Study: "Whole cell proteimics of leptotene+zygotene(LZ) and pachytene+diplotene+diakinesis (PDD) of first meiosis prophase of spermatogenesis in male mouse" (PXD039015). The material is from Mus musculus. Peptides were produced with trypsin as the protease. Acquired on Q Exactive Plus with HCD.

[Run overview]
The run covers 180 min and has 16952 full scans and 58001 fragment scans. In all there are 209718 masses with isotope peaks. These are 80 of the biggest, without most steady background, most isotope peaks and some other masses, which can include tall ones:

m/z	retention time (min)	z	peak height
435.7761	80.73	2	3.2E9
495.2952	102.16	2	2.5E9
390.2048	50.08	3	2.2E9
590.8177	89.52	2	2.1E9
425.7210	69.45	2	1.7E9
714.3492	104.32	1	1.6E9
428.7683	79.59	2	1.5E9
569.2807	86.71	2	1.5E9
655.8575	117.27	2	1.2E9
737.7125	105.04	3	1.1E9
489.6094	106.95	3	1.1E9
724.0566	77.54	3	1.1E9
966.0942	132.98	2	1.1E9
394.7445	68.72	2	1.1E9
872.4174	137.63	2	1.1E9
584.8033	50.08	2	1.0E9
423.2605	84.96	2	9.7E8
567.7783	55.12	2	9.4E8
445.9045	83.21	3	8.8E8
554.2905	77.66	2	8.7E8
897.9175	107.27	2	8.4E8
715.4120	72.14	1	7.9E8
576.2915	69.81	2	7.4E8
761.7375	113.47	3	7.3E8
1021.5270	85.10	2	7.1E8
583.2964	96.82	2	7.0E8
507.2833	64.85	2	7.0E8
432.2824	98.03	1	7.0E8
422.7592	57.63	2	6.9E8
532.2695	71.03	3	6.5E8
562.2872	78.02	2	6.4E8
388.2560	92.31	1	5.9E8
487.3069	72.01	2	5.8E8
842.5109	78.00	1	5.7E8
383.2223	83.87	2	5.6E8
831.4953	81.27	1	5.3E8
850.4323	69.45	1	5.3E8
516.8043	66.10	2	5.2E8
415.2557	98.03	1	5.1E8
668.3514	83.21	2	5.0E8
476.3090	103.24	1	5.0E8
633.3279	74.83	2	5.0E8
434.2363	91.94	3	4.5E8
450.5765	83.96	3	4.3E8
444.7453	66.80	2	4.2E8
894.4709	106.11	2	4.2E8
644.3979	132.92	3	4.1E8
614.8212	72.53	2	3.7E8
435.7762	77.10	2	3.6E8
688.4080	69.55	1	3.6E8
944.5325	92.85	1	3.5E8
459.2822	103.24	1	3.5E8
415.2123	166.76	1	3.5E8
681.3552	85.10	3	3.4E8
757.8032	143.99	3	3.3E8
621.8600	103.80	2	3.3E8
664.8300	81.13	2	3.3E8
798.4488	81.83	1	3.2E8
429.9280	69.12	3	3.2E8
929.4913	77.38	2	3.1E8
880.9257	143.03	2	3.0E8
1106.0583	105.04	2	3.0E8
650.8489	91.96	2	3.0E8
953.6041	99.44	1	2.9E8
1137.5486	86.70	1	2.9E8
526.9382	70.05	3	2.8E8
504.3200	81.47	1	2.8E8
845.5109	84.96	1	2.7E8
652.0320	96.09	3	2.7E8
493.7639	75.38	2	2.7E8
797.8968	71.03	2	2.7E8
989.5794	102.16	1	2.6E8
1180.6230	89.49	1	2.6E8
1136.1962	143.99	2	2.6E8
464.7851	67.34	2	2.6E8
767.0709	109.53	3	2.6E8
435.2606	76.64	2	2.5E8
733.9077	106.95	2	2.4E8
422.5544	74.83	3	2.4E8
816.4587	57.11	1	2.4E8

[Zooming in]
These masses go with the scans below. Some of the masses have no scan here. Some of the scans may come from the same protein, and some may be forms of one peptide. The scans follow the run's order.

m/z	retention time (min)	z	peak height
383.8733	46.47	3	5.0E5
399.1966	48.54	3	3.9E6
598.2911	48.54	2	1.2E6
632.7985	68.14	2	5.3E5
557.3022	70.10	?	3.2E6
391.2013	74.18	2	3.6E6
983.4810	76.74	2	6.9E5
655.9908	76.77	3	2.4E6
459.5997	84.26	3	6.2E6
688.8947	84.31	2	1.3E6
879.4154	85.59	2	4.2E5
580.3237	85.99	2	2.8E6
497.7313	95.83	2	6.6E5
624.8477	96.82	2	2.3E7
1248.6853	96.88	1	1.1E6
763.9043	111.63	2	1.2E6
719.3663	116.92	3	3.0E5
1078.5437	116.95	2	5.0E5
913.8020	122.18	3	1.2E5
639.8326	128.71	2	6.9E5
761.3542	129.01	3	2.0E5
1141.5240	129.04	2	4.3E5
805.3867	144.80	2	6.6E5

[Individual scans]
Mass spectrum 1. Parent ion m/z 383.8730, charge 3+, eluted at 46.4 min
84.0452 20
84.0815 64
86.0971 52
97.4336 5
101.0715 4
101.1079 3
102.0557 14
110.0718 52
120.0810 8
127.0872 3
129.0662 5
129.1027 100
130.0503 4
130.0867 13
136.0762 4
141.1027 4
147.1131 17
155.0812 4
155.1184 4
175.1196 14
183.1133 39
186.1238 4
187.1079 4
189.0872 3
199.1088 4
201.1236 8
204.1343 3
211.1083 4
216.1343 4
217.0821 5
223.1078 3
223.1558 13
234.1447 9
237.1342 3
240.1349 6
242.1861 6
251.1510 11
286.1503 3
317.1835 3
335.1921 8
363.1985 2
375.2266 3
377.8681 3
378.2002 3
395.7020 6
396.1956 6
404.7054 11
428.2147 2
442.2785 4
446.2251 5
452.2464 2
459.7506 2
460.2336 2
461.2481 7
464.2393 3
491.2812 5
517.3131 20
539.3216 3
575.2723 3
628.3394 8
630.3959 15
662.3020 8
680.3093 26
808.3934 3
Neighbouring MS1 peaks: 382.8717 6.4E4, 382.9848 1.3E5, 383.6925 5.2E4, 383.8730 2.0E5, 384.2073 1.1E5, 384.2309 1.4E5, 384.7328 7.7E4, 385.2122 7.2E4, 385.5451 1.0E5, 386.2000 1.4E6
Call: EVLKSEETSK
Chance of being right: 99%
Competing matches: -
Peak assignments:
84.0452 20 immonium E-H2O
84.0815 64 immonium K-NH3
86.0971 52 immonium L/I
97.4336 5 ?
101.0715 4 ?
101.1079 3 immonium K
102.0557 14 a1
110.0718 52 ?
120.0810 8 ?
127.0872 3 ?
129.0662 5 ?
129.1027 100 y1-H2O
130.0503 4 ?
130.0867 13 y1-NH3
136.0762 4 ?
141.1027 4 ?
147.1131 17 y1
155.0812 4 ?
155.1184 4 ?
175.1196 14 ?
183.1133 39 ?
186.1238 4 ?
187.1079 4 ?
189.0872 3 ?
199.1088 4 ?
201.1236 8 a2
204.1343 3 ?
211.1083 4 b2-H2O
216.1343 4 y2-H2O
217.0821 5 ?
223.1078 3 ?
223.1558 13 ?
234.1447 9 y2
237.1342 3 ?
240.1349 6 ?
242.1861 6 ?
251.1510 11 ?
286.1503 3 ?
317.1835 3 y3-H2O
335.1921 8 y3
363.1985 2 ?
375.2266 3 ?
377.8681 3 precursor-H2O^3+
378.2002 3 precursor-NH3^3+
395.7020 6 y7-H2O^2+
396.1956 6 y7-NH3^2+
404.7054 11 y7^2+
428.2147 2 ?
442.2785 4 ?
446.2251 5 y4-H2O
452.2464 2 y8-H2O^2+
459.7506 2 ?
460.2336 2 ?
461.2481 7 y8^2+
464.2393 3 y4
491.2812 5 ?
517.3131 20 ?
539.3216 3 b5-H2O
575.2723 3 y5-H2O
628.3394 8 ?
630.3959 15 ?
662.3020 8 y6-H2O
680.3093 26 y6
808.3934 3 ?

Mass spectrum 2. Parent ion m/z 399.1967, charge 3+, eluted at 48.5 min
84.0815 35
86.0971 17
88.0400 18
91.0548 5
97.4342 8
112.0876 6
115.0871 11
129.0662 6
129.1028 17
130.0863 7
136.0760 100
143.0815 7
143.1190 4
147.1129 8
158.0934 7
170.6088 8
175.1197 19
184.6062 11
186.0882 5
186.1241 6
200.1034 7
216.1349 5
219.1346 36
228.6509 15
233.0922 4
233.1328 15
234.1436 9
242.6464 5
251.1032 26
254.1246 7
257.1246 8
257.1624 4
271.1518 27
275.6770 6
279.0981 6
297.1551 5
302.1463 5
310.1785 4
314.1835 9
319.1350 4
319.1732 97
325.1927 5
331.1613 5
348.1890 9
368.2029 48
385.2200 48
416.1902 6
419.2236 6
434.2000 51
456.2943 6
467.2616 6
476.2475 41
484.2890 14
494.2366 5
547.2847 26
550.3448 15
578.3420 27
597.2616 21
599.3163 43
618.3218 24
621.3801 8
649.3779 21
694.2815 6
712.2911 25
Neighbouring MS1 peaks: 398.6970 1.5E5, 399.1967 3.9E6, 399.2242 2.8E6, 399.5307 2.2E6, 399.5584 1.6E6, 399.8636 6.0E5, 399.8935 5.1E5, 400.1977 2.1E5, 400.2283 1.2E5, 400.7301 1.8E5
Call: KGQAVDYDGSR
Chance of being right: 99%
Competing matches: -
Peak assignments:
84.0815 35 immonium K-NH3
86.0971 17 ?
88.0400 18 immonium D
91.0548 5 ?
97.4342 8 ?
112.0876 6 immonium R-NH3
115.0871 11 ?
129.0662 6 ?
129.1028 17 ?
130.0863 7 ?
136.0760 100 immonium Y
143.0815 7 ?
143.1190 4 ?
147.1129 8 ?
158.0934 7 y1-NH3
170.6088 8 ?
175.1197 19 y1
184.6062 11 ?
186.0882 5 internal-GQ
186.1241 6 b2
200.1034 7 internal-QA
216.1349 5 ?
219.1346 36 ?
228.6509 15 ?
233.0922 4 ?
233.1328 15 ?
234.1436 9 ?
242.6464 5 b5^2+
251.1032 26 internal-DY-CO
254.1246 7 ?
257.1246 8 internal-GQA
257.1624 4 ?
271.1518 27 ?
275.6770 6 ?
279.0981 6 internal-DY
297.1551 5 b3-NH3
302.1463 5 y3-NH3
310.1785 4 ?
314.1835 9 b3
319.1350 4 ?
319.1732 97 y3
325.1927 5 ?
331.1613 5 ?
348.1890 9 ?
368.2029 48 ?
385.2200 48 b4
416.1902 6 y4-H2O
419.2236 6 ?
434.2000 51 y4
456.2943 6 a5
467.2616 6 b5-NH3
476.2475 41 ?
484.2890 14 b5
494.2366 5 ?
547.2847 26 ?
550.3448 15 ?
578.3420 27 ?
597.2616 21 y5
599.3163 43 b6
618.3218 24 ?
621.3801 8 ?
649.3779 21 ?
694.2815 6 y6-H2O
712.2911 25 y6
Further peaks fit a co-eluting peptide: NRPPLAAGANSK (3+, m/z 399.22): y1 147.1129, y2 234.1436, b2 271.1518, y3 348.1890, b3 368.2029, y4 419.2236, y5 476.2475, y6 547.2847, b5 578.3420, y7 618.3218, b6 649.3779

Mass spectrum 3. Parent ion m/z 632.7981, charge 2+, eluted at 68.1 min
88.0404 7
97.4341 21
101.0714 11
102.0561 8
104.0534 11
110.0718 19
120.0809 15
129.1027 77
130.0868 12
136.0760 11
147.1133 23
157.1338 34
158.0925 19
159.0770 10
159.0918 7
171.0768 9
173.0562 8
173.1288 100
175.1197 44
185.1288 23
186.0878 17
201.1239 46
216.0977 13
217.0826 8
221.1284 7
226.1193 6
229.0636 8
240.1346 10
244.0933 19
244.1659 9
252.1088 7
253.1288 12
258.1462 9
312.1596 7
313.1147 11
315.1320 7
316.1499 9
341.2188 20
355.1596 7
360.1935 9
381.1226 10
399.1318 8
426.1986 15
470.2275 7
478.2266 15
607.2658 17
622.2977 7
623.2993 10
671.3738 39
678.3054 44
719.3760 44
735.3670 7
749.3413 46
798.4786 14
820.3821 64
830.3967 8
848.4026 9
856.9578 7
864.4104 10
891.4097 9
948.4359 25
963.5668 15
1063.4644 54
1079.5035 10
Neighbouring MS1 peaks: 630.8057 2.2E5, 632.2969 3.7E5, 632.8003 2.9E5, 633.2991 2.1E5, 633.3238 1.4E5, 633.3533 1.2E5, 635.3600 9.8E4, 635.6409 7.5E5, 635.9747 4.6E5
Call: NASQELSMEQK
Chance of being right: 90%
Competing matches: -
Peak assignments:
88.0404 7 ?
97.4341 21 ?
101.0714 11 immonium Q
102.0561 8 immonium E
104.0534 11 immonium M
110.0718 19 ?
120.0809 15 ?
129.1027 77 y1-H2O
130.0868 12 y1-NH3
136.0760 11 ?
147.1133 23 y1
157.1338 34 ?
158.0925 19 a2
159.0770 10 ?
159.0918 7 ?
171.0768 9 ?
173.0562 8 ?
173.1288 100 ?
175.1197 44 ?
185.1288 23 ?
186.0878 17 b2
201.1239 46 ?
216.0977 13 ?
217.0826 8 ?
221.1284 7 ?
226.1193 6 ?
229.0636 8 ?
240.1346 10 ?
244.0933 19 ?
244.1659 9 ?
252.1088 7 ?
253.1288 12 ?
258.1462 9 y2-NH3
312.1596 7 ?
313.1147 11 ?
315.1320 7 ?
316.1499 9 ?
341.2188 20 ?
355.1596 7 ?
360.1935 9 ?
381.1226 10 ?
399.1318 8 ?
426.1986 15 ?
470.2275 7 ?
478.2266 15 ?
607.2658 17 ?
622.2977 7 y5
623.2993 10 ?
671.3738 39 ?
678.3054 44 ?
719.3760 44 ?
735.3670 7 y6
749.3413 46 ?
798.4786 14 ?
820.3821 64 ?
830.3967 8 ?
848.4026 9 ?
856.9578 7 ?
864.4104 10 y7
891.4097 9 ?
948.4359 25 ?
963.5668 15 ?
1063.4644 54 ?
1079.5035 10 y9
Further peaks fit a co-eluting peptide: SLDGAAAAESTDR (2+, m/z 632.29): y1 175.1197, b2 201.1239, b3 316.1499, y4 478.2266, y5 607.2658, y6 678.3054, y7 749.3413, y8 820.3821, y10 948.4359, y11 1063.4644

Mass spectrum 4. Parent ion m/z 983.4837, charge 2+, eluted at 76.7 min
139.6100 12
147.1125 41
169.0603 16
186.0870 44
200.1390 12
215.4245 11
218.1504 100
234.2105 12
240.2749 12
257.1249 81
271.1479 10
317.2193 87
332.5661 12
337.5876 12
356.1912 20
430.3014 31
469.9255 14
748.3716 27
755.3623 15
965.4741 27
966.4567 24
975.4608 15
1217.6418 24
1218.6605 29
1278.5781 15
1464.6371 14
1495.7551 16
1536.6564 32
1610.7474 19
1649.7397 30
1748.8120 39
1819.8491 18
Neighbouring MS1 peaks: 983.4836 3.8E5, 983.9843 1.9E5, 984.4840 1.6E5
Call: GQAVDYDGSRTQEEIVAK
Chance of being right: 99%
Competing matches: -
Peak assignments:
139.6100 12 ?
147.1125 41 y1
169.0603 16 b2-NH3
186.0870 44 b2
200.1390 12 y2-H2O
215.4245 11 ?
218.1504 100 y2
234.2105 12 ?
240.2749 12 ?
257.1249 81 b3
271.1479 10 ?
317.2193 87 y3
332.5661 12 ?
337.5876 12 ?
356.1912 20 b4
430.3014 31 y4
469.9255 14 ?
748.3716 27 y13^2+
755.3623 15 ?
965.4741 27 ?
966.4567 24 ?
975.4608 15 ?
1217.6418 24 y11
1218.6605 29 ?
1278.5781 15 b12
1464.6371 14 ?
1495.7551 16 y13
1536.6564 32 b14
1610.7474 19 y14
1649.7397 30 b15
1748.8120 39 b16
1819.8491 18 b17

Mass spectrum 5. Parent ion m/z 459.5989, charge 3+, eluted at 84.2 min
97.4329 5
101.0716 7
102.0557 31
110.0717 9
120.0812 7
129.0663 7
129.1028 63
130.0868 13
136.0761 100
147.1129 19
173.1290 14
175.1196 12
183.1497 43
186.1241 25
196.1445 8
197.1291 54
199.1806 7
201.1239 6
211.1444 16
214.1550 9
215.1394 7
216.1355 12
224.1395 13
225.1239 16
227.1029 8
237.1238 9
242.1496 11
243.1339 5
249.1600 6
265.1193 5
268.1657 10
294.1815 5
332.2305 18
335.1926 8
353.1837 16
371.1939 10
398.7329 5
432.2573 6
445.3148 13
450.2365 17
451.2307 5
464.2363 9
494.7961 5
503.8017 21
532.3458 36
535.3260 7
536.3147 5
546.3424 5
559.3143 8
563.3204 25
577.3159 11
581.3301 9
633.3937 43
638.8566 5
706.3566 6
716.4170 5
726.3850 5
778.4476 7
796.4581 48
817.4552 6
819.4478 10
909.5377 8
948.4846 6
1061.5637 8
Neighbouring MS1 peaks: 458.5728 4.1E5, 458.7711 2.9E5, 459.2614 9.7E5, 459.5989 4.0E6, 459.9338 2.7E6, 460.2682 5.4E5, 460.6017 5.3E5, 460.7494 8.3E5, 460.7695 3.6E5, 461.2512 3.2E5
Call: QLEPIYTSLGKK
Chance of being right: 99%
Competing matches: -
Peak assignments:
97.4329 5 ?
101.0716 7 a1
102.0557 31 immonium E
110.0717 9 ?
120.0812 7 ?
129.0663 7 ?
129.1028 63 y1-H2O
130.0868 13 y1-NH3
136.0761 100 immonium Y
147.1129 19 y1
173.1290 14 internal-SL-CO
175.1196 12 ?
183.1497 43 internal-PI-CO
186.1241 25 internal-GK
196.1445 8 ?
197.1291 54 ?
199.1806 7 ?
201.1239 6 internal-SL
211.1444 16 internal-PI
214.1550 9 a2
215.1394 7 internal-LE-CO
216.1355 12 ?
224.1395 13 b2-H2O
225.1239 16 b2-NH3
227.1029 8 internal-EP
237.1238 9 internal-YT-CO
242.1496 11 b2
243.1339 5 internal-LE
249.1600 6 ?
265.1193 5 internal-YT
268.1657 10 ?
294.1815 5 ?
332.2305 18 y3
335.1926 8 ?
353.1837 16 b3-H2O
371.1939 10 b3
398.7329 5 y7^2+
432.2573 6 ?
445.3148 13 y4
450.2365 17 b4-H2O
451.2307 5 ?
464.2363 9 ?
494.7961 5 y9-H2O^2+
503.8017 21 y9^2+
532.3458 36 y5
535.3260 7 ?
536.3147 5 ?
546.3424 5 ?
559.3143 8 y10-H2O^2+
563.3204 25 b5-H2O
577.3159 11 ?
581.3301 9 b5
633.3937 43 y6
638.8566 5 ?
706.3566 6 ?
716.4170 5 ?
726.3850 5 b6-H2O
778.4476 7 y7-H2O
796.4581 48 y7
817.4552 6 ?
819.4478 10 ?
909.5377 8 y8
948.4846 6 ?
1061.5637 8 ?

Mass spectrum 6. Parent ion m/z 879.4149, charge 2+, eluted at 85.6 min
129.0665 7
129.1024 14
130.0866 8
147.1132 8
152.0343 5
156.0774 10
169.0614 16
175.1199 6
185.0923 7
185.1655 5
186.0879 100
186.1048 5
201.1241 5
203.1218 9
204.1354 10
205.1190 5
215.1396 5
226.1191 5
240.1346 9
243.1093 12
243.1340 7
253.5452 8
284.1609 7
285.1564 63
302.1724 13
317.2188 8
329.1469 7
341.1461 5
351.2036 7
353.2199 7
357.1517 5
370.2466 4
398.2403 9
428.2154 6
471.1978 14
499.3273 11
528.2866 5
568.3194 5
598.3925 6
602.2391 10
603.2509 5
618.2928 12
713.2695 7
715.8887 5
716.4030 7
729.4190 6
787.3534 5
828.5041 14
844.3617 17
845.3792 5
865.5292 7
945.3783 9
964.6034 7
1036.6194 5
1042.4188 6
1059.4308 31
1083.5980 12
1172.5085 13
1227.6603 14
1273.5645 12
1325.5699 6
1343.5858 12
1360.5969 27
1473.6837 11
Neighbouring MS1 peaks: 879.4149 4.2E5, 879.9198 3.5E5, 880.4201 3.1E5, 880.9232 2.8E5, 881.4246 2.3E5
Call: GQVLSTINTNQMNNSH
Chance of being right: 99%
Competing matches: -
Peak assignments:
129.0665 7 ?
129.1024 14 ?
130.0866 8 ?
147.1132 8 ?
152.0343 5 ?
156.0774 10 y1
169.0614 16 b2-NH3
175.1199 6 ?
185.0923 7 ?
185.1655 5 ?
186.0879 100 b2
186.1048 5 ?
201.1241 5 internal-LS
203.1218 9 ?
204.1354 10 ?
205.1190 5 ?
215.1396 5 internal-TI
226.1191 5 ?
240.1346 9 ?
243.1093 12 y2
243.1340 7 ?
253.5452 8 ?
284.1609 7 internal-LST-H2O
285.1564 63 b3
302.1724 13 internal-LST
317.2188 8 ?
329.1469 7 ?
341.1461 5 ?
351.2036 7 ?
353.2199 7 ?
357.1517 5 y3
370.2466 4 a4
398.2403 9 b4
428.2154 6 ?
471.1978 14 y4
499.3273 11 ?
528.2866 5 ?
568.3194 5 ?
598.3925 6 ?
602.2391 10 y5
603.2509 5 ?
618.2928 12 ?
713.2695 7 y6-NH3
715.8887 5 ?
716.4030 7 ?
729.4190 6 ?
787.3534 5 ?
828.5041 14 ?
844.3617 17 ?
845.3792 5 ?
865.5292 7 ?
945.3783 9 y8
964.6034 7 ?
1036.6194 5 ?
1042.4188 6 ?
1059.4308 31 y9
1083.5980 12 ?
1172.5085 13 y10
1227.6603 14 ?
1273.5645 12 y11
1325.5699 6 ?
1343.5858 12 ?
1360.5969 27 y12
1473.6837 11 y13

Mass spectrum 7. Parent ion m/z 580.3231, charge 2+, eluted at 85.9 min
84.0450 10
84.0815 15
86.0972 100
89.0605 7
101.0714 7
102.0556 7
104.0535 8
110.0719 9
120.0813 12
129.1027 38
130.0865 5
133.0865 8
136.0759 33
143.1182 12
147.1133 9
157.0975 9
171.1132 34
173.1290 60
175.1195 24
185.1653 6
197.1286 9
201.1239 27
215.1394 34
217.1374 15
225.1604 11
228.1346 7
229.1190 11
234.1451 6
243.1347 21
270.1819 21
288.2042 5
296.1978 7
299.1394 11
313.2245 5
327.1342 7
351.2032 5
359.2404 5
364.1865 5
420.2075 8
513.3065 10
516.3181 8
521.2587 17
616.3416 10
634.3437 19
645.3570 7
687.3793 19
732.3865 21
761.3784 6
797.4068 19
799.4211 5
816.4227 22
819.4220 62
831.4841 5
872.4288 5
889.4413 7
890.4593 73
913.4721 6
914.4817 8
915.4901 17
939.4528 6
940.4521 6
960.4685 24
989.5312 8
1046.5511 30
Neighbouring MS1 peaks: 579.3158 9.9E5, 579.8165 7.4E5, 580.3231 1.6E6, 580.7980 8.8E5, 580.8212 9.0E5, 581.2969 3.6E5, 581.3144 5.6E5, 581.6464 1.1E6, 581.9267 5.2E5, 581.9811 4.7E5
Call: IGVASSEELVR
Chance of being right: 99%
Competing matches: -
Peak assignments:
84.0450 10 immonium E-H2O
84.0815 15 ?
86.0972 100 immonium L/I
89.0605 7 ?
101.0714 7 ?
102.0556 7 immonium E
104.0535 8 ?
110.0719 9 ?
120.0813 12 ?
129.1027 38 ?
130.0865 5 ?
133.0865 8 ?
136.0759 33 ?
143.1182 12 a2
147.1133 9 ?
157.0975 9 ?
171.1132 34 b2
173.1290 60 ?
175.1195 24 y1
185.1653 6 ?
197.1286 9 ?
201.1239 27 ?
215.1394 34 ?
217.1374 15 ?
225.1604 11 ?
228.1346 7 internal-GVA
229.1190 11 ?
234.1451 6 ?
243.1347 21 ?
270.1819 21 b3
288.2042 5 ?
296.1978 7 ?
299.1394 11 ?
313.2245 5 ?
327.1342 7 ?
351.2032 5 ?
359.2404 5 ?
364.1865 5 ?
420.2075 8 ?
513.3065 10 ?
516.3181 8 y4
521.2587 17 ?
616.3416 10 ?
634.3437 19 ?
645.3570 7 y5
687.3793 19 ?
732.3865 21 y6
761.3784 6 ?
797.4068 19 ?
799.4211 5 ?
816.4227 22 ?
819.4220 62 y7
831.4841 5 ?
872.4288 5 ?
889.4413 7 ?
890.4593 73 y8
913.4721 6 ?
914.4817 8 ?
915.4901 17 ?
939.4528 6 ?
940.4521 6 ?
960.4685 24 ?
989.5312 8 y9
1046.5511 30 y10
Further peaks fit a co-eluting peptide: SIYYITGESK (2+, m/z 580.80): y1 147.1133, b2 201.1239, y2 234.1451, b3 364.1865, y4 420.2075, y5 521.2587, y6 634.3437, y7 797.4068, y8 960.4685

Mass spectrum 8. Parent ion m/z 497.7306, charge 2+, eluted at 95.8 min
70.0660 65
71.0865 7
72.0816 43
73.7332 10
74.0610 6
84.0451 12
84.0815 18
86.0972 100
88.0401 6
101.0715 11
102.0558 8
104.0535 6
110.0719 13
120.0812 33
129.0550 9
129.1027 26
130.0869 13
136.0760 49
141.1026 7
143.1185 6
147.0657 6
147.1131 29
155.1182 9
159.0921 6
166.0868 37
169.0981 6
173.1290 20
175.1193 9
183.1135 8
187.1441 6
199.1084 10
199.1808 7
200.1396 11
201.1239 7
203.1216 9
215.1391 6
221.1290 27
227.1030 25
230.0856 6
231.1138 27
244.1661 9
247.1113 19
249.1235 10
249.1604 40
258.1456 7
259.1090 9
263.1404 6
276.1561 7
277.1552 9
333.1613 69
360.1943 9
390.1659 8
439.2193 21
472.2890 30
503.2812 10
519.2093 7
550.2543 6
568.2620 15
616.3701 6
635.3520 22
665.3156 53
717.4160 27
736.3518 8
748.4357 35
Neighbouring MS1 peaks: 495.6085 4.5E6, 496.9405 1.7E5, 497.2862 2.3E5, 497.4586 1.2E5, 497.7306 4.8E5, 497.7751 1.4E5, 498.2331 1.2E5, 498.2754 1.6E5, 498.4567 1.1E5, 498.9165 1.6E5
Call: (pyro)-QFAPEYEK
Chance of being right: 99%
Competing matches: -
Peak assignments:
70.0660 65 immonium P
71.0865 7 ?
72.0816 43 ?
73.7332 10 ?
74.0610 6 ?
84.0451 12 a1
84.0815 18 immonium K-NH3
86.0972 100 ?
88.0401 6 ?
101.0715 11 immonium Q
102.0558 8 immonium E
104.0535 6 ?
110.0719 13 ?
120.0812 33 immonium F
129.0550 9 ?
129.1027 26 y1-H2O
130.0869 13 y1-NH3
136.0760 49 immonium Y
141.1026 7 ?
143.1185 6 ?
147.0657 6 ?
147.1131 29 y1
155.1182 9 ?
159.0921 6 ?
166.0868 37 ?
169.0981 6 ?
173.1290 20 ?
175.1193 9 ?
183.1135 8 ?
187.1441 6 ?
199.1084 10 ?
199.1808 7 ?
200.1396 11 ?
201.1239 7 ?
203.1216 9 ?
215.1391 6 ?
221.1290 27 ?
227.1030 25 ?
230.0856 6 ?
231.1138 27 a2
244.1661 9 ?
247.1113 19 ?
249.1235 10 ?
249.1604 40 ?
258.1456 7 y2-H2O
259.1090 9 b2
263.1404 6 ?
276.1561 7 y2
277.1552 9 ?
333.1613 69 y5^2+
360.1943 9 ?
390.1659 8 internal-PEY
439.2193 21 y3
472.2890 30 ?
503.2812 10 ?
519.2093 7 internal-PEYE
550.2543 6 y4-H2O
568.2620 15 y4
616.3701 6 ?
635.3520 22 ?
665.3156 53 y5
717.4160 27 ?
736.3518 8 y6
748.4357 35 ?

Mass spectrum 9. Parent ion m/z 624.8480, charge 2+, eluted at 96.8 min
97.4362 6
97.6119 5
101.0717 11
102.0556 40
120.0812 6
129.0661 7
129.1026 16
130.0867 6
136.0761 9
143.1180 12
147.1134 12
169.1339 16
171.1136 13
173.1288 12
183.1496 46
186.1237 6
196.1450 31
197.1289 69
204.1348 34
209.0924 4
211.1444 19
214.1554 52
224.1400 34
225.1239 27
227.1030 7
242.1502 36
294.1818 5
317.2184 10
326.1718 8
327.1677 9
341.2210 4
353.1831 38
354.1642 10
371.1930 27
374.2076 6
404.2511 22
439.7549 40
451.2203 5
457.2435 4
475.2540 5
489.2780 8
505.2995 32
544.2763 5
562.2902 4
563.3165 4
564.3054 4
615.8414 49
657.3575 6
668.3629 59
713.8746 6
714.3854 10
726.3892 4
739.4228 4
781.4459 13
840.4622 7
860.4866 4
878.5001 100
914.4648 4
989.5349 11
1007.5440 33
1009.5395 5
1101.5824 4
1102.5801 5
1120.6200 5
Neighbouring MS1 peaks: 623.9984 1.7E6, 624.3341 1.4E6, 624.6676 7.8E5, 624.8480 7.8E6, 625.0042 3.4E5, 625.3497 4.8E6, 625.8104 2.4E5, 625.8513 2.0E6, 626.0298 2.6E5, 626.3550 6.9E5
Compared with scan 5, the neutral mass is about 128.09 Da lighter. Recurring here: that scan's b2, b3 and y1. Shifted by that mass: that scan's y3 to 204.1348 (y2 here), y4 to 317.2184 (y3 here), y5 to 404.2511 (y4 here), y6 to 505.2995 (y5 here), y7 to 668.3629 (y6 here).
Call: QLEPIYTSLGK
Chance of being right: 99%
Competing matches: -
Peak assignments:
97.4362 6 ?
97.6119 5 ?
101.0717 11 a1
102.0556 40 immonium E
120.0812 6 ?
129.0661 7 ?
129.1026 16 y1-H2O
130.0867 6 y1-NH3
136.0761 9 immonium Y
143.1180 12 internal-LG-CO
147.1134 12 y1
169.1339 16 ?
171.1136 13 internal-LG
173.1288 12 ?
183.1496 46 internal-PI-CO
186.1237 6 y2-H2O
196.1450 31 ?
197.1289 69 ?
204.1348 34 y2
209.0924 4 internal-EP-H2O
211.1444 19 internal-PI
214.1554 52 a2
224.1400 34 b2-H2O
225.1239 27 b2-NH3
227.1030 7 internal-EP
242.1502 36 b2
294.1818 5 ?
317.2184 10 y3
326.1718 8 y6-NH3^2+
327.1677 9 ?
341.2210 4 ?
353.1831 38 b3-H2O
354.1642 10 b3-NH3
371.1930 27 b3
374.2076 6 internal-PIY
404.2511 22 y4
439.7549 40 y8^2+
451.2203 5 b4-NH3
457.2435 4 ?
475.2540 5 internal-PIYT
489.2780 8 ?
505.2995 32 y5
544.2763 5 ?
562.2902 4 internal-PIYTS
563.3165 4 b5-H2O
564.3054 4 b5-NH3
615.8414 49 precursor-H2O^2+
657.3575 6 ?
668.3629 59 y6
713.8746 6 ?
714.3854 10 ?
726.3892 4 b6-H2O
739.4228 4 ?
781.4459 13 y7
840.4622 7 ?
860.4866 4 y8-H2O
878.5001 100 y8
914.4648 4 b8-H2O
989.5349 11 y9-H2O
1007.5440 33 y9
1009.5395 5 ?
1101.5824 4 ?
1102.5801 5 b10
1120.6200 5 y10

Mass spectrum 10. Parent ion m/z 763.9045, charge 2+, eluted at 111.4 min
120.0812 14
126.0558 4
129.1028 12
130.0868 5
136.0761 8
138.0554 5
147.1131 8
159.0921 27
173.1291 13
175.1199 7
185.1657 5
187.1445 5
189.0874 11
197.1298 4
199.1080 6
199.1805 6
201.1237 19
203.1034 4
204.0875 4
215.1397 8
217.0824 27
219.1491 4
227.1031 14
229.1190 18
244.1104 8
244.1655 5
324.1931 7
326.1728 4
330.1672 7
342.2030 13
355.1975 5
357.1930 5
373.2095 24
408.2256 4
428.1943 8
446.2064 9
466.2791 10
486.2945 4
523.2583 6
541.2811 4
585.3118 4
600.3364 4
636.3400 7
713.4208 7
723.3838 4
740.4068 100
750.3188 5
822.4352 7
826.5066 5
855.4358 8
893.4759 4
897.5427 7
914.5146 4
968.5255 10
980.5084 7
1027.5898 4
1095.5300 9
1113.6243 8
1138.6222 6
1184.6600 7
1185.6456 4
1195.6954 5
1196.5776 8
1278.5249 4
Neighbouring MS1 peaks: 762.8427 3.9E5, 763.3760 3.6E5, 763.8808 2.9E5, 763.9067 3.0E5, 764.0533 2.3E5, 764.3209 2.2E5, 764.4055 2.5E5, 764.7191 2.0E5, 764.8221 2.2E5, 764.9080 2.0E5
Call: TTWGILDPPVGNTR
Chance of being right: 99%
Competing matches: -
Peak assignments:
120.0812 14 ?
126.0558 4 ?
129.1028 12 ?
130.0868 5 ?
136.0761 8 ?
138.0554 5 ?
147.1131 8 ?
159.0921 27 immonium W
173.1291 13 ?
175.1199 7 y1
185.1657 5 ?
187.1445 5 ?
189.0874 11 ?
197.1298 4 ?
199.1080 6 ?
199.1805 6 ?
201.1237 19 ?
203.1034 4 b2
204.0875 4 ?
215.1397 8 ?
217.0824 27 ?
219.1491 4 ?
227.1031 14 ?
229.1190 18 ?
244.1104 8 ?
244.1655 5 ?
324.1931 7 ?
326.1728 4 internal-LDP
330.1672 7 ?
342.2030 13 internal-ILD
355.1975 5 ?
357.1930 5 internal-WGI
373.2095 24 ?
408.2256 4 ?
428.1943 8 b4-H2O
446.2064 9 b4
466.2791 10 ?
486.2945 4 ?
523.2583 6 ?
541.2811 4 b5-H2O
585.3118 4 ?
600.3364 4 ?
636.3400 7 ?
713.4208 7 ?
723.3838 4 y7-NH3
740.4068 100 y7
750.3188 5 ?
822.4352 7 ?
826.5066 5 ?
855.4358 8 y8
893.4759 4 ?
897.5427 7 ?
914.5146 4 ?
968.5255 10 y9
980.5084 7 ?
1027.5898 4 ?
1095.5300 9 ?
1113.6243 8 ?
1138.6222 6 y11
1184.6600 7 ?
1185.6456 4 ?
1195.6954 5 ?
1196.5776 8 ?
1278.5249 4 ?
Further peaks fit a co-eluting peptide: SELTDSASVLDNFK (2+, m/z 763.37): y1 147.1131, b2 217.0824, b3 330.1672, y3 408.2256, y5 636.3400, y7 822.4352, y8 893.4759, y9 980.5084, y10 1095.5300, y11 1196.5776

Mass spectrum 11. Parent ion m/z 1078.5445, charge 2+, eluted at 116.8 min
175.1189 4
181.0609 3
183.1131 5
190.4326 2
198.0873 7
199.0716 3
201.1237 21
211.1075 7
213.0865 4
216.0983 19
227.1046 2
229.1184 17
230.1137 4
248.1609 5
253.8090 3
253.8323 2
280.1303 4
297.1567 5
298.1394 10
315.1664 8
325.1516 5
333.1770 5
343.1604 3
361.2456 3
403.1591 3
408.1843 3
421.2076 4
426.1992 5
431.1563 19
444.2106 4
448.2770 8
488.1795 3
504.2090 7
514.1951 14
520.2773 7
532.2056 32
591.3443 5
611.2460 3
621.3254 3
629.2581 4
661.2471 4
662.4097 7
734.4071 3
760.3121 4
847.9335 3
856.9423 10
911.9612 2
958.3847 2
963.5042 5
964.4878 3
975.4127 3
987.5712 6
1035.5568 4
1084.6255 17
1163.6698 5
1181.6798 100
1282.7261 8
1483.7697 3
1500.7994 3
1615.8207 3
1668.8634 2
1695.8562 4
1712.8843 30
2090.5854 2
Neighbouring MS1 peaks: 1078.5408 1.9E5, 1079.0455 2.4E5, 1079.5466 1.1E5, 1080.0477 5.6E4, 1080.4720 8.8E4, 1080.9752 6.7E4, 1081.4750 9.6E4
Call: EVSQPDW(diox)TPPPEVTLSLTK
Chance of being right: 90%
Competing matches: -
Peak assignments:
175.1189 4 ?
181.0609 3 ?
183.1131 5 ?
190.4326 2 ?
198.0873 7 internal-SQ-H2O
199.0716 3 ?
201.1237 21 a2
211.1075 7 b2-H2O
213.0865 4 internal-PD
216.0983 19 internal-SQ
227.1046 2 internal-PE
229.1184 17 b2
230.1137 4 ?
248.1609 5 y2
253.8090 3 ?
253.8323 2 ?
280.1303 4 ?
297.1567 5 internal-VSQ-H2O
298.1394 10 b3-H2O
315.1664 8 internal-VSQ
325.1516 5 ?
333.1770 5 ?
343.1604 3 ?
361.2456 3 y3
403.1591 3 ?
408.1843 3 ?
421.2076 4 internal-PPPE
426.1992 5 b4-H2O
431.1563 19 internal-PDW(diox)
444.2106 4 b4
448.2770 8 y4
488.1795 3 ?
504.2090 7 ?
514.1951 14 ?
520.2773 7 internal-PPPEV
532.2056 32 internal-PDW(diox)T
591.3443 5 y11^2+
611.2460 3 ?
621.3254 3 internal-PPPEVT
629.2581 4 internal-PDW(diox)TP
661.2471 4 ?
662.4097 7 y6
734.4071 3 ?
760.3121 4 ?
847.9335 3 y15-H2O^2+
856.9423 10 y15^2+
911.9612 2 y16-H2O^2+
958.3847 2 b8-NH3
963.5042 5 ?
964.4878 3 y17^2+
975.4127 3 b8
987.5712 6 y9
1035.5568 4 ?
1084.6255 17 y10
1163.6698 5 y11-H2O
1181.6798 100 y11
1282.7261 8 y12
1483.7697 3 y13-NH3
1500.7994 3 y13
1615.8207 3 y14
1668.8634 2 ?
1695.8562 4 y15-NH3
1712.8843 30 y15
2090.5854 2 ?

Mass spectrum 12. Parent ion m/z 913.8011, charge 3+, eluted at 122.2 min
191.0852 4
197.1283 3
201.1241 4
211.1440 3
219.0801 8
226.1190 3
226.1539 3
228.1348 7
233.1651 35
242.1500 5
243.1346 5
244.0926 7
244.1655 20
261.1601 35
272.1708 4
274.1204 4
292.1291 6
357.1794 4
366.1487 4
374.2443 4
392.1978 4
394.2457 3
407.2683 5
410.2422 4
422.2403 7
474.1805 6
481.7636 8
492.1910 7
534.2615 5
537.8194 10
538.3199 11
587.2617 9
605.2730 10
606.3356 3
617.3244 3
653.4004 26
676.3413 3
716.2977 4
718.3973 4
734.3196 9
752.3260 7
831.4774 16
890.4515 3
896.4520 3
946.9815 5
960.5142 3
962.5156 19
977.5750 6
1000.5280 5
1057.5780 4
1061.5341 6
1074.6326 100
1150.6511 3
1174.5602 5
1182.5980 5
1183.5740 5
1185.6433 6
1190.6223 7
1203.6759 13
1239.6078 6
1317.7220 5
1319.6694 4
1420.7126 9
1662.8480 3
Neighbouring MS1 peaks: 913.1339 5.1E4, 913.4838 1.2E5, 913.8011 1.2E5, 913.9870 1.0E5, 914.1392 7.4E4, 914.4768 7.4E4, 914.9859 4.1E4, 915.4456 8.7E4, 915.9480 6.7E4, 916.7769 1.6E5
Call: LFLNETQTQ(deam)EITEDIPMKTLNMK at M+1
Chance of being right: 80%
Competing matches: another sequence or form (confidence 20%)
Peak assignments:
191.0852 4 ?
197.1283 3 ?
201.1241 4 ?
211.1440 3 ?
219.0801 8 ?
226.1190 3 ?
226.1539 3 ?
228.1348 7 ?
233.1651 35 a2
242.1500 5 ?
243.1346 5 ?
244.0926 7 ?
244.1655 20 ?
261.1601 35 b2
272.1708 4 ?
274.1204 4 ?
292.1291 6 ?
357.1794 4 internal-LNE
366.1487 4 ?
374.2443 4 b3
392.1978 4 y3
394.2457 3 ?
407.2683 5 ?
410.2422 4 ?
422.2403 7 ?
474.1805 6 ?
481.7636 8 y8^2+
492.1910 7 ?
534.2615 5 ?
537.8194 10 ?
538.3199 11 ?
587.2617 9 ?
605.2730 10 ?
606.3356 3 y5
617.3244 3 b5
653.4004 26 ?
676.3413 3 ?
716.2977 4 ?
718.3973 4 ?
734.3196 9 ?
752.3260 7 ?
831.4774 16 ?
890.4515 3 ?
896.4520 3 y15^2+
946.9815 5 y16^2+
960.5142 3 ?
962.5156 19 y8
977.5750 6 ?
1000.5280 5 ?
1057.5780 4 y9-H2O
1061.5341 6 y18^2+
1074.6326 100 ?
1150.6511 3 ?
1174.5602 5 y20-NH3^2+
1182.5980 5 ?
1183.5740 5 ?
1185.6433 6 ?
1190.6223 7 y10
1203.6759 13 ?
1239.6078 6 y21^2+
1317.7220 5 ?
1319.6694 4 y11
1420.7126 9 y12
1662.8480 3 y14

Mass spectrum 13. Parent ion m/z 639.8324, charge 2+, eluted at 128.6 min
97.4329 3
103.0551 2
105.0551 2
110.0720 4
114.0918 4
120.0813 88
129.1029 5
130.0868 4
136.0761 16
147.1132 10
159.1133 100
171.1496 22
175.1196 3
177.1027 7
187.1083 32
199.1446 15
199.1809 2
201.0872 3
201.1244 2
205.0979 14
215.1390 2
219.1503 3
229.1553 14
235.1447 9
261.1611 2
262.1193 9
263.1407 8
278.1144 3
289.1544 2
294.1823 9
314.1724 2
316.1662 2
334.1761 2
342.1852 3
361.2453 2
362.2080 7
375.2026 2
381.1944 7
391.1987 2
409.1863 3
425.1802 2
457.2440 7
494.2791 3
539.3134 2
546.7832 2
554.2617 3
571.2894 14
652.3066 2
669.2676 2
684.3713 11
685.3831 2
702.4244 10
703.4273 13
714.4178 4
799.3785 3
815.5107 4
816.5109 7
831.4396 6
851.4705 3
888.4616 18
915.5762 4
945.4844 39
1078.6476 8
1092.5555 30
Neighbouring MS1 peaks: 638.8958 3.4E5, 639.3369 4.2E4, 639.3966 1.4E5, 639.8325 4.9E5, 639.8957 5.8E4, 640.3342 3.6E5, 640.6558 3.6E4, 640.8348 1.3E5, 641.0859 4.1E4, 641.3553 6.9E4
Call: SVFGGFINYFK
Chance of being right: 99%
Competing matches: -
Peak assignments:
97.4329 3 ?
103.0551 2 ?
105.0551 2 ?
110.0720 4 ?
114.0918 4 ?
120.0813 88 immonium F
129.1029 5 y1-H2O
130.0868 4 y1-NH3
136.0761 16 immonium Y
147.1132 10 y1
159.1133 100 a2
171.1496 22 ?
175.1196 3 ?
177.1027 7 internal-FG-CO
187.1083 32 b2
199.1446 15 ?
199.1809 2 ?
201.0872 3 ?
201.1244 2 ?
205.0979 14 internal-FG
215.1390 2 ?
219.1503 3 ?
229.1553 14 ?
235.1447 9 ?
261.1611 2 internal-FI
262.1193 9 internal-FGG
263.1407 8 ?
278.1144 3 internal-NY
289.1544 2 ?
294.1823 9 y2
314.1724 2 ?
316.1662 2 b3-H2O
334.1761 2 b3
342.1852 3 ?
361.2453 2 ?
362.2080 7 ?
375.2026 2 internal-FIN
381.1944 7 ?
391.1987 2 b4
409.1863 3 internal-FGGF
425.1802 2 internal-NYF
457.2440 7 y3
494.2791 3 ?
539.3134 2 ?
546.7832 2 y9^2+
554.2617 3 y4-NH3
571.2894 14 y4
652.3066 2 ?
669.2676 2 ?
684.3713 11 y5
685.3831 2 ?
702.4244 10 ?
703.4273 13 ?
714.4178 4 ?
799.3785 3 ?
815.5107 4 ?
816.5109 7 ?
831.4396 6 y6
851.4705 3 ?
888.4616 18 y7
915.5762 4 ?
945.4844 39 y8
1078.6476 8 ?
1092.5555 30 y9
Further peaks fit a co-eluting peptide: VVYVLPMLTIK (2+, m/z 638.39): b2 199.1446, y3 361.2453, b3 362.2080, y6 702.4244, y7 815.5107

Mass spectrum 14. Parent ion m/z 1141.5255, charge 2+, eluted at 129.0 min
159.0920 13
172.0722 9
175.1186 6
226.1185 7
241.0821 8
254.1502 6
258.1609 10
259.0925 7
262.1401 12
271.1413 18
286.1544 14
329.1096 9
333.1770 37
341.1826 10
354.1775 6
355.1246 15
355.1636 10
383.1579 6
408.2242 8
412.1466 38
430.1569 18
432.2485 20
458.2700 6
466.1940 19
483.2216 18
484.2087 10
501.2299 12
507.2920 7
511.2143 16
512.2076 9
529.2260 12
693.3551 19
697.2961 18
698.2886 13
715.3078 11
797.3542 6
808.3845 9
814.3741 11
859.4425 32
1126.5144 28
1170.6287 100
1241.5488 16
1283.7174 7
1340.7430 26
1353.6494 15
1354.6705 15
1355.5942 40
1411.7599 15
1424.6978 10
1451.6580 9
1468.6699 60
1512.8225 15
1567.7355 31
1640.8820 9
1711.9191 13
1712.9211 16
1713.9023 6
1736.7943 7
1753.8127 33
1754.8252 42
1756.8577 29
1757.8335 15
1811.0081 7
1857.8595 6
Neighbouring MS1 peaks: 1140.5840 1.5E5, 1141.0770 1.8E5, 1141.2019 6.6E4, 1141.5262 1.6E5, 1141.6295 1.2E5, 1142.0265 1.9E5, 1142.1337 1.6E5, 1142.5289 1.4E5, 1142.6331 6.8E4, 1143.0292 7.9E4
Call: EENGVWVLNDGNFDNFVADK
Chance of being right: 99%
Competing matches: -
Peak assignments:
159.0920 13 immonium W
172.0722 9 internal-NG
175.1186 6 ?
226.1185 7 ?
241.0821 8 b2-H2O
254.1502 6 ?
258.1609 10 internal-VW-CO
259.0925 7 b2
262.1401 12 y2
271.1413 18 internal-NGV
286.1544 14 internal-VW
329.1096 9 ?
333.1770 37 y3
341.1826 10 ?
354.1775 6 ?
355.1246 15 b3-H2O
355.1636 10 ?
383.1579 6 ?
408.2242 8 ?
412.1466 38 b4-H2O
430.1569 18 b4
432.2485 20 y4
458.2700 6 ?
466.1940 19 ?
483.2216 18 ?
484.2087 10 ?
501.2299 12 a5
507.2920 7 ?
511.2143 16 b5-H2O
512.2076 9 ?
529.2260 12 b5
693.3551 19 y6
697.2961 18 b6-H2O
698.2886 13 ?
715.3078 11 b6
797.3542 6 b7-NH3
808.3845 9 y7
814.3741 11 b7
859.4425 32 ?
1126.5144 28 y10
1170.6287 100 ?
1241.5488 16 y11
1283.7174 7 ?
1340.7430 26 ?
1353.6494 15 ?
1354.6705 15 ?
1355.5942 40 y12
1411.7599 15 ?
1424.6978 10 ?
1451.6580 9 y13-NH3
1468.6699 60 y13
1512.8225 15 ?
1567.7355 31 y14
1640.8820 9 ?
1711.9191 13 ?
1712.9211 16 ?
1713.9023 6 ?
1736.7943 7 y15-NH3
1753.8127 33 y15
1754.8252 42 y15 iso1
1756.8577 29 ?
1757.8335 15 ?
1811.0081 7 ?
1857.8595 6 ?

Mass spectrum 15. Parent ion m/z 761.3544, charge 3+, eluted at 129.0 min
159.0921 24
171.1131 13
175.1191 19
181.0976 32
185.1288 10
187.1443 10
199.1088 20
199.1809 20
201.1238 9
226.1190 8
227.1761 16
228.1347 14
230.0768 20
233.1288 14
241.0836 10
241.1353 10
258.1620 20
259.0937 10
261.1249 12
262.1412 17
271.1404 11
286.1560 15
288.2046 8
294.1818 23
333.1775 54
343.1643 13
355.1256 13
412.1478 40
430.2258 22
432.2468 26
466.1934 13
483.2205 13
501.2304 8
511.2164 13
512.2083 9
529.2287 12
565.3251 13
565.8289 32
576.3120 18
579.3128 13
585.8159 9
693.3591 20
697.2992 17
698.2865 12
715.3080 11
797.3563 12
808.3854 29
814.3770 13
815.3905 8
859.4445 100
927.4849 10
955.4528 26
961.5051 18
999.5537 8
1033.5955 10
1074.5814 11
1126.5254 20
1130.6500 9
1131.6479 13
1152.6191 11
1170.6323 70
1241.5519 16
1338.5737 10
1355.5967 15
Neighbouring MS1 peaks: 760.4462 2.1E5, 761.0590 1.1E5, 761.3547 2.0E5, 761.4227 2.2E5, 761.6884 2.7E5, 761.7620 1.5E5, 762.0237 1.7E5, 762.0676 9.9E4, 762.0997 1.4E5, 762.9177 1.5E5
Same neutral mass as scan 14, in a different charge state and at about the same time. Shared peaks include that scan's y2, y3, y4, y6, y7, y10, y11 and y12.
Call: EENGVWVLNDGNFDNFVADK
Chance of being right: 99%
Competing matches: -
Peak assignments:
159.0921 24 immonium W
171.1131 13 ?
175.1191 19 ?
181.0976 32 ?
185.1288 10 ?
187.1443 10 ?
199.1088 20 ?
199.1809 20 ?
201.1238 9 ?
226.1190 8 ?
227.1761 16 ?
228.1347 14 ?
230.0768 20 ?
233.1288 14 ?
241.0836 10 b2-H2O
241.1353 10 ?
258.1620 20 ?
259.0937 10 b2
261.1249 12 ?
262.1412 17 y2
271.1404 11 internal-NGV
286.1560 15 ?
288.2046 8 ?
294.1818 23 ?
333.1775 54 y3
343.1643 13 internal-LND
355.1256 13 b3-H2O
412.1478 40 b4-H2O
430.2258 22 ?
432.2468 26 y4
466.1934 13 ?
483.2205 13 ?
501.2304 8 a5
511.2164 13 b5-H2O
512.2083 9 b5-NH3
529.2287 12 b5
565.3251 13 ?
565.8289 32 ?
576.3120 18 ?
579.3128 13 y5
585.8159 9 ?
693.3591 20 y6
697.2992 17 b6-H2O
698.2865 12 b6-NH3
715.3080 11 b6
797.3563 12 b7-NH3
808.3854 29 y7
814.3770 13 b7
815.3905 8 ?
859.4445 100 ?
927.4849 10 ?
955.4528 26 y8
961.5051 18 ?
999.5537 8 ?
1033.5955 10 ?
1074.5814 11 ?
1126.5254 20 y10
1130.6500 9 ?
1131.6479 13 ?
1152.6191 11 ?
1170.6323 70 ?
1241.5519 16 y11
1338.5737 10 y12-NH3
1355.5967 15 y12
Further peaks fit a co-eluting peptide: IASSIVAQTAGIPTLPWSGSGLR (3+, m/z 761.43): y1 175.1191, b2 185.1288, y2 288.2046, y6 576.3120, y8 859.4445, b11 999.5537, y11 1170.6323

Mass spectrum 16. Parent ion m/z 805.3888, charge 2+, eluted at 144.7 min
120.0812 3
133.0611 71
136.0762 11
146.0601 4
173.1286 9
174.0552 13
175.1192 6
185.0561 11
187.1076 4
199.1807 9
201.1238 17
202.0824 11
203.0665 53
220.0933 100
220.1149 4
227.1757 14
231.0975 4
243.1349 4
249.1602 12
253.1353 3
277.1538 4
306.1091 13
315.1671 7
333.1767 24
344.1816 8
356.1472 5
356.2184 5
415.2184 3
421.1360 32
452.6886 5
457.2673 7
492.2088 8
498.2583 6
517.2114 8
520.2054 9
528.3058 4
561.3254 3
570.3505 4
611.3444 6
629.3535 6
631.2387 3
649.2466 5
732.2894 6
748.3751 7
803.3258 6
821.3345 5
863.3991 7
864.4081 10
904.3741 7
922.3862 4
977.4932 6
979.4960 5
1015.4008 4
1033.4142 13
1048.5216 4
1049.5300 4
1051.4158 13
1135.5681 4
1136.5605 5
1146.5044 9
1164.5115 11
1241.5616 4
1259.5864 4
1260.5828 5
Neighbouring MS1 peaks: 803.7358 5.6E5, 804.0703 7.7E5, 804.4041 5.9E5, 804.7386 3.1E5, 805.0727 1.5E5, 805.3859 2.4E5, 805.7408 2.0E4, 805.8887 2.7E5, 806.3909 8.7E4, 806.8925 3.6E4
Call: SW(diox)DVETATELLLSN
Chance of being right: 90%
Competing matches: -
Peak assignments:
120.0812 3 ?
133.0611 71 y1
136.0762 11 ?
146.0601 4 ?
173.1286 9 internal-LS-CO
174.0552 13 ?
175.1192 6 ?
185.0561 11 ?
187.1076 4 ?
199.1807 9 internal-LL-CO
201.1238 17 internal-LS
202.0824 11 y2-H2O
203.0665 53 y2-NH3
220.0933 100 y2
220.1149 4 ?
227.1757 14 internal-LL
231.0975 4 internal-ET
243.1349 4 internal-EL
249.1602 12 ?
253.1353 3 ?
277.1538 4 ?
306.1091 13 b2
315.1671 7 y3-H2O
333.1767 24 y3
344.1816 8 internal-TEL
356.1472 5 ?
356.2184 5 internal-ELL
415.2184 3 internal-ATEL
421.1360 32 b3
452.6886 5 ?
457.2673 7 internal-TELL
492.2088 8 a4
498.2583 6 ?
517.2114 8 ?
520.2054 9 b4
528.3058 4 ?
561.3254 3 ?
570.3505 4 ?
611.3444 6 ?
629.3535 6 ?
631.2387 3 b5-H2O
649.2466 5 b5
732.2894 6 b6-H2O
748.3751 7 ?
803.3258 6 b7-H2O
821.3345 5 b7
863.3991 7 ?
864.4081 10 ?
904.3741 7 b8-H2O
922.3862 4 b8
977.4932 6 ?
979.4960 5 ?
1015.4008 4 ?
1033.4142 13 b9-H2O
1048.5216 4 ?
1049.5300 4 ?
1051.4158 13 b9
1135.5681 4 ?
1136.5605 5 ?
1146.5044 9 b10-H2O
1164.5115 11 b10
1241.5616 4 ?
1259.5864 4 b11-H2O
1260.5828 5 b11-H2O iso1

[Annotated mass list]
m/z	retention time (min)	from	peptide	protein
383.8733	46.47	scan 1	EVLKSEETSK	Ube2k
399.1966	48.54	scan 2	KGQAVDYDGSR	Pdia4
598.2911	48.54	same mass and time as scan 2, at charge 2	KGQAVDYDGSR	Pdia4
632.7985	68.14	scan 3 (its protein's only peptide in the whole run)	NASQELSMEQK	Phf14 (rests on one peptide)
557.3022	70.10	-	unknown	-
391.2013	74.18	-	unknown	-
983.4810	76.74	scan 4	GQAVDYDGSRTQEEIVAK	Pdia4
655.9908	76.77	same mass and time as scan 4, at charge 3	GQAVDYDGSRTQEEIVAK	Pdia4
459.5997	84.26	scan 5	QLEPIYTSLGKK	Pdia4
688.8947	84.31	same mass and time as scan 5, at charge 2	QLEPIYTSLGKK	Pdia4
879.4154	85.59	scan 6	GQVLSTINTNQMNNSH	Tbl2
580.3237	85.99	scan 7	IGVASSEELVR	Snap29
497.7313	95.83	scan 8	(pyro)-QFAPEYEK	Pdia4
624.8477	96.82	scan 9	QLEPIYTSLGK	Pdia4
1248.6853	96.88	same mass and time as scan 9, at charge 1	QLEPIYTSLGK	Pdia4
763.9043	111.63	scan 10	TTWGILDPPVGNTR	Ppp6r3
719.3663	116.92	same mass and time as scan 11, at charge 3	EVSQPDW(diox)TPPPEVTLSLTK	Pdia4
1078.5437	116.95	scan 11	EVSQPDW(diox)TPPPEVTLSLTK	Pdia4
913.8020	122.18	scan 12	LFLNETQTQ(deam)EITEDIPMKTLNMK at M+1 (uncertain)	Iars1, if the peptide is right
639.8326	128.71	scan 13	SVFGGFINYFK	Snap29
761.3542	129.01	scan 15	EENGVWVLNDGNFDNFVADK	Pdia4
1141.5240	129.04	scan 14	EENGVWVLNDGNFDNFVADK	Pdia4
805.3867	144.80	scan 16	SW(diox)DVETATELLLSN	Ube2k

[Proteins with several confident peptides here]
- Scans 1 and 16: 2 peptides of Ubiquitin-conjugating enzyme E2 K (Ube2k, P61087). These scans cover residues 15-24 and 187-200 of its 200 residues.
- Scans 2, 4, 5, 8, 9, 11, 14 and 15: 7 peptides of Protein disulfide-isomerase A4 (Pdia4, P08003). These scans cover residues 53-72, 89-96, 138-156, 159-177 and 553-564 of its 638 residues.
- Scans 7 and 13: 2 peptides of Synaptosomal-associated protein 29 (Snap29, Q9ERB0). These scans cover residues 73-83 and 114-124 of its 260 residues.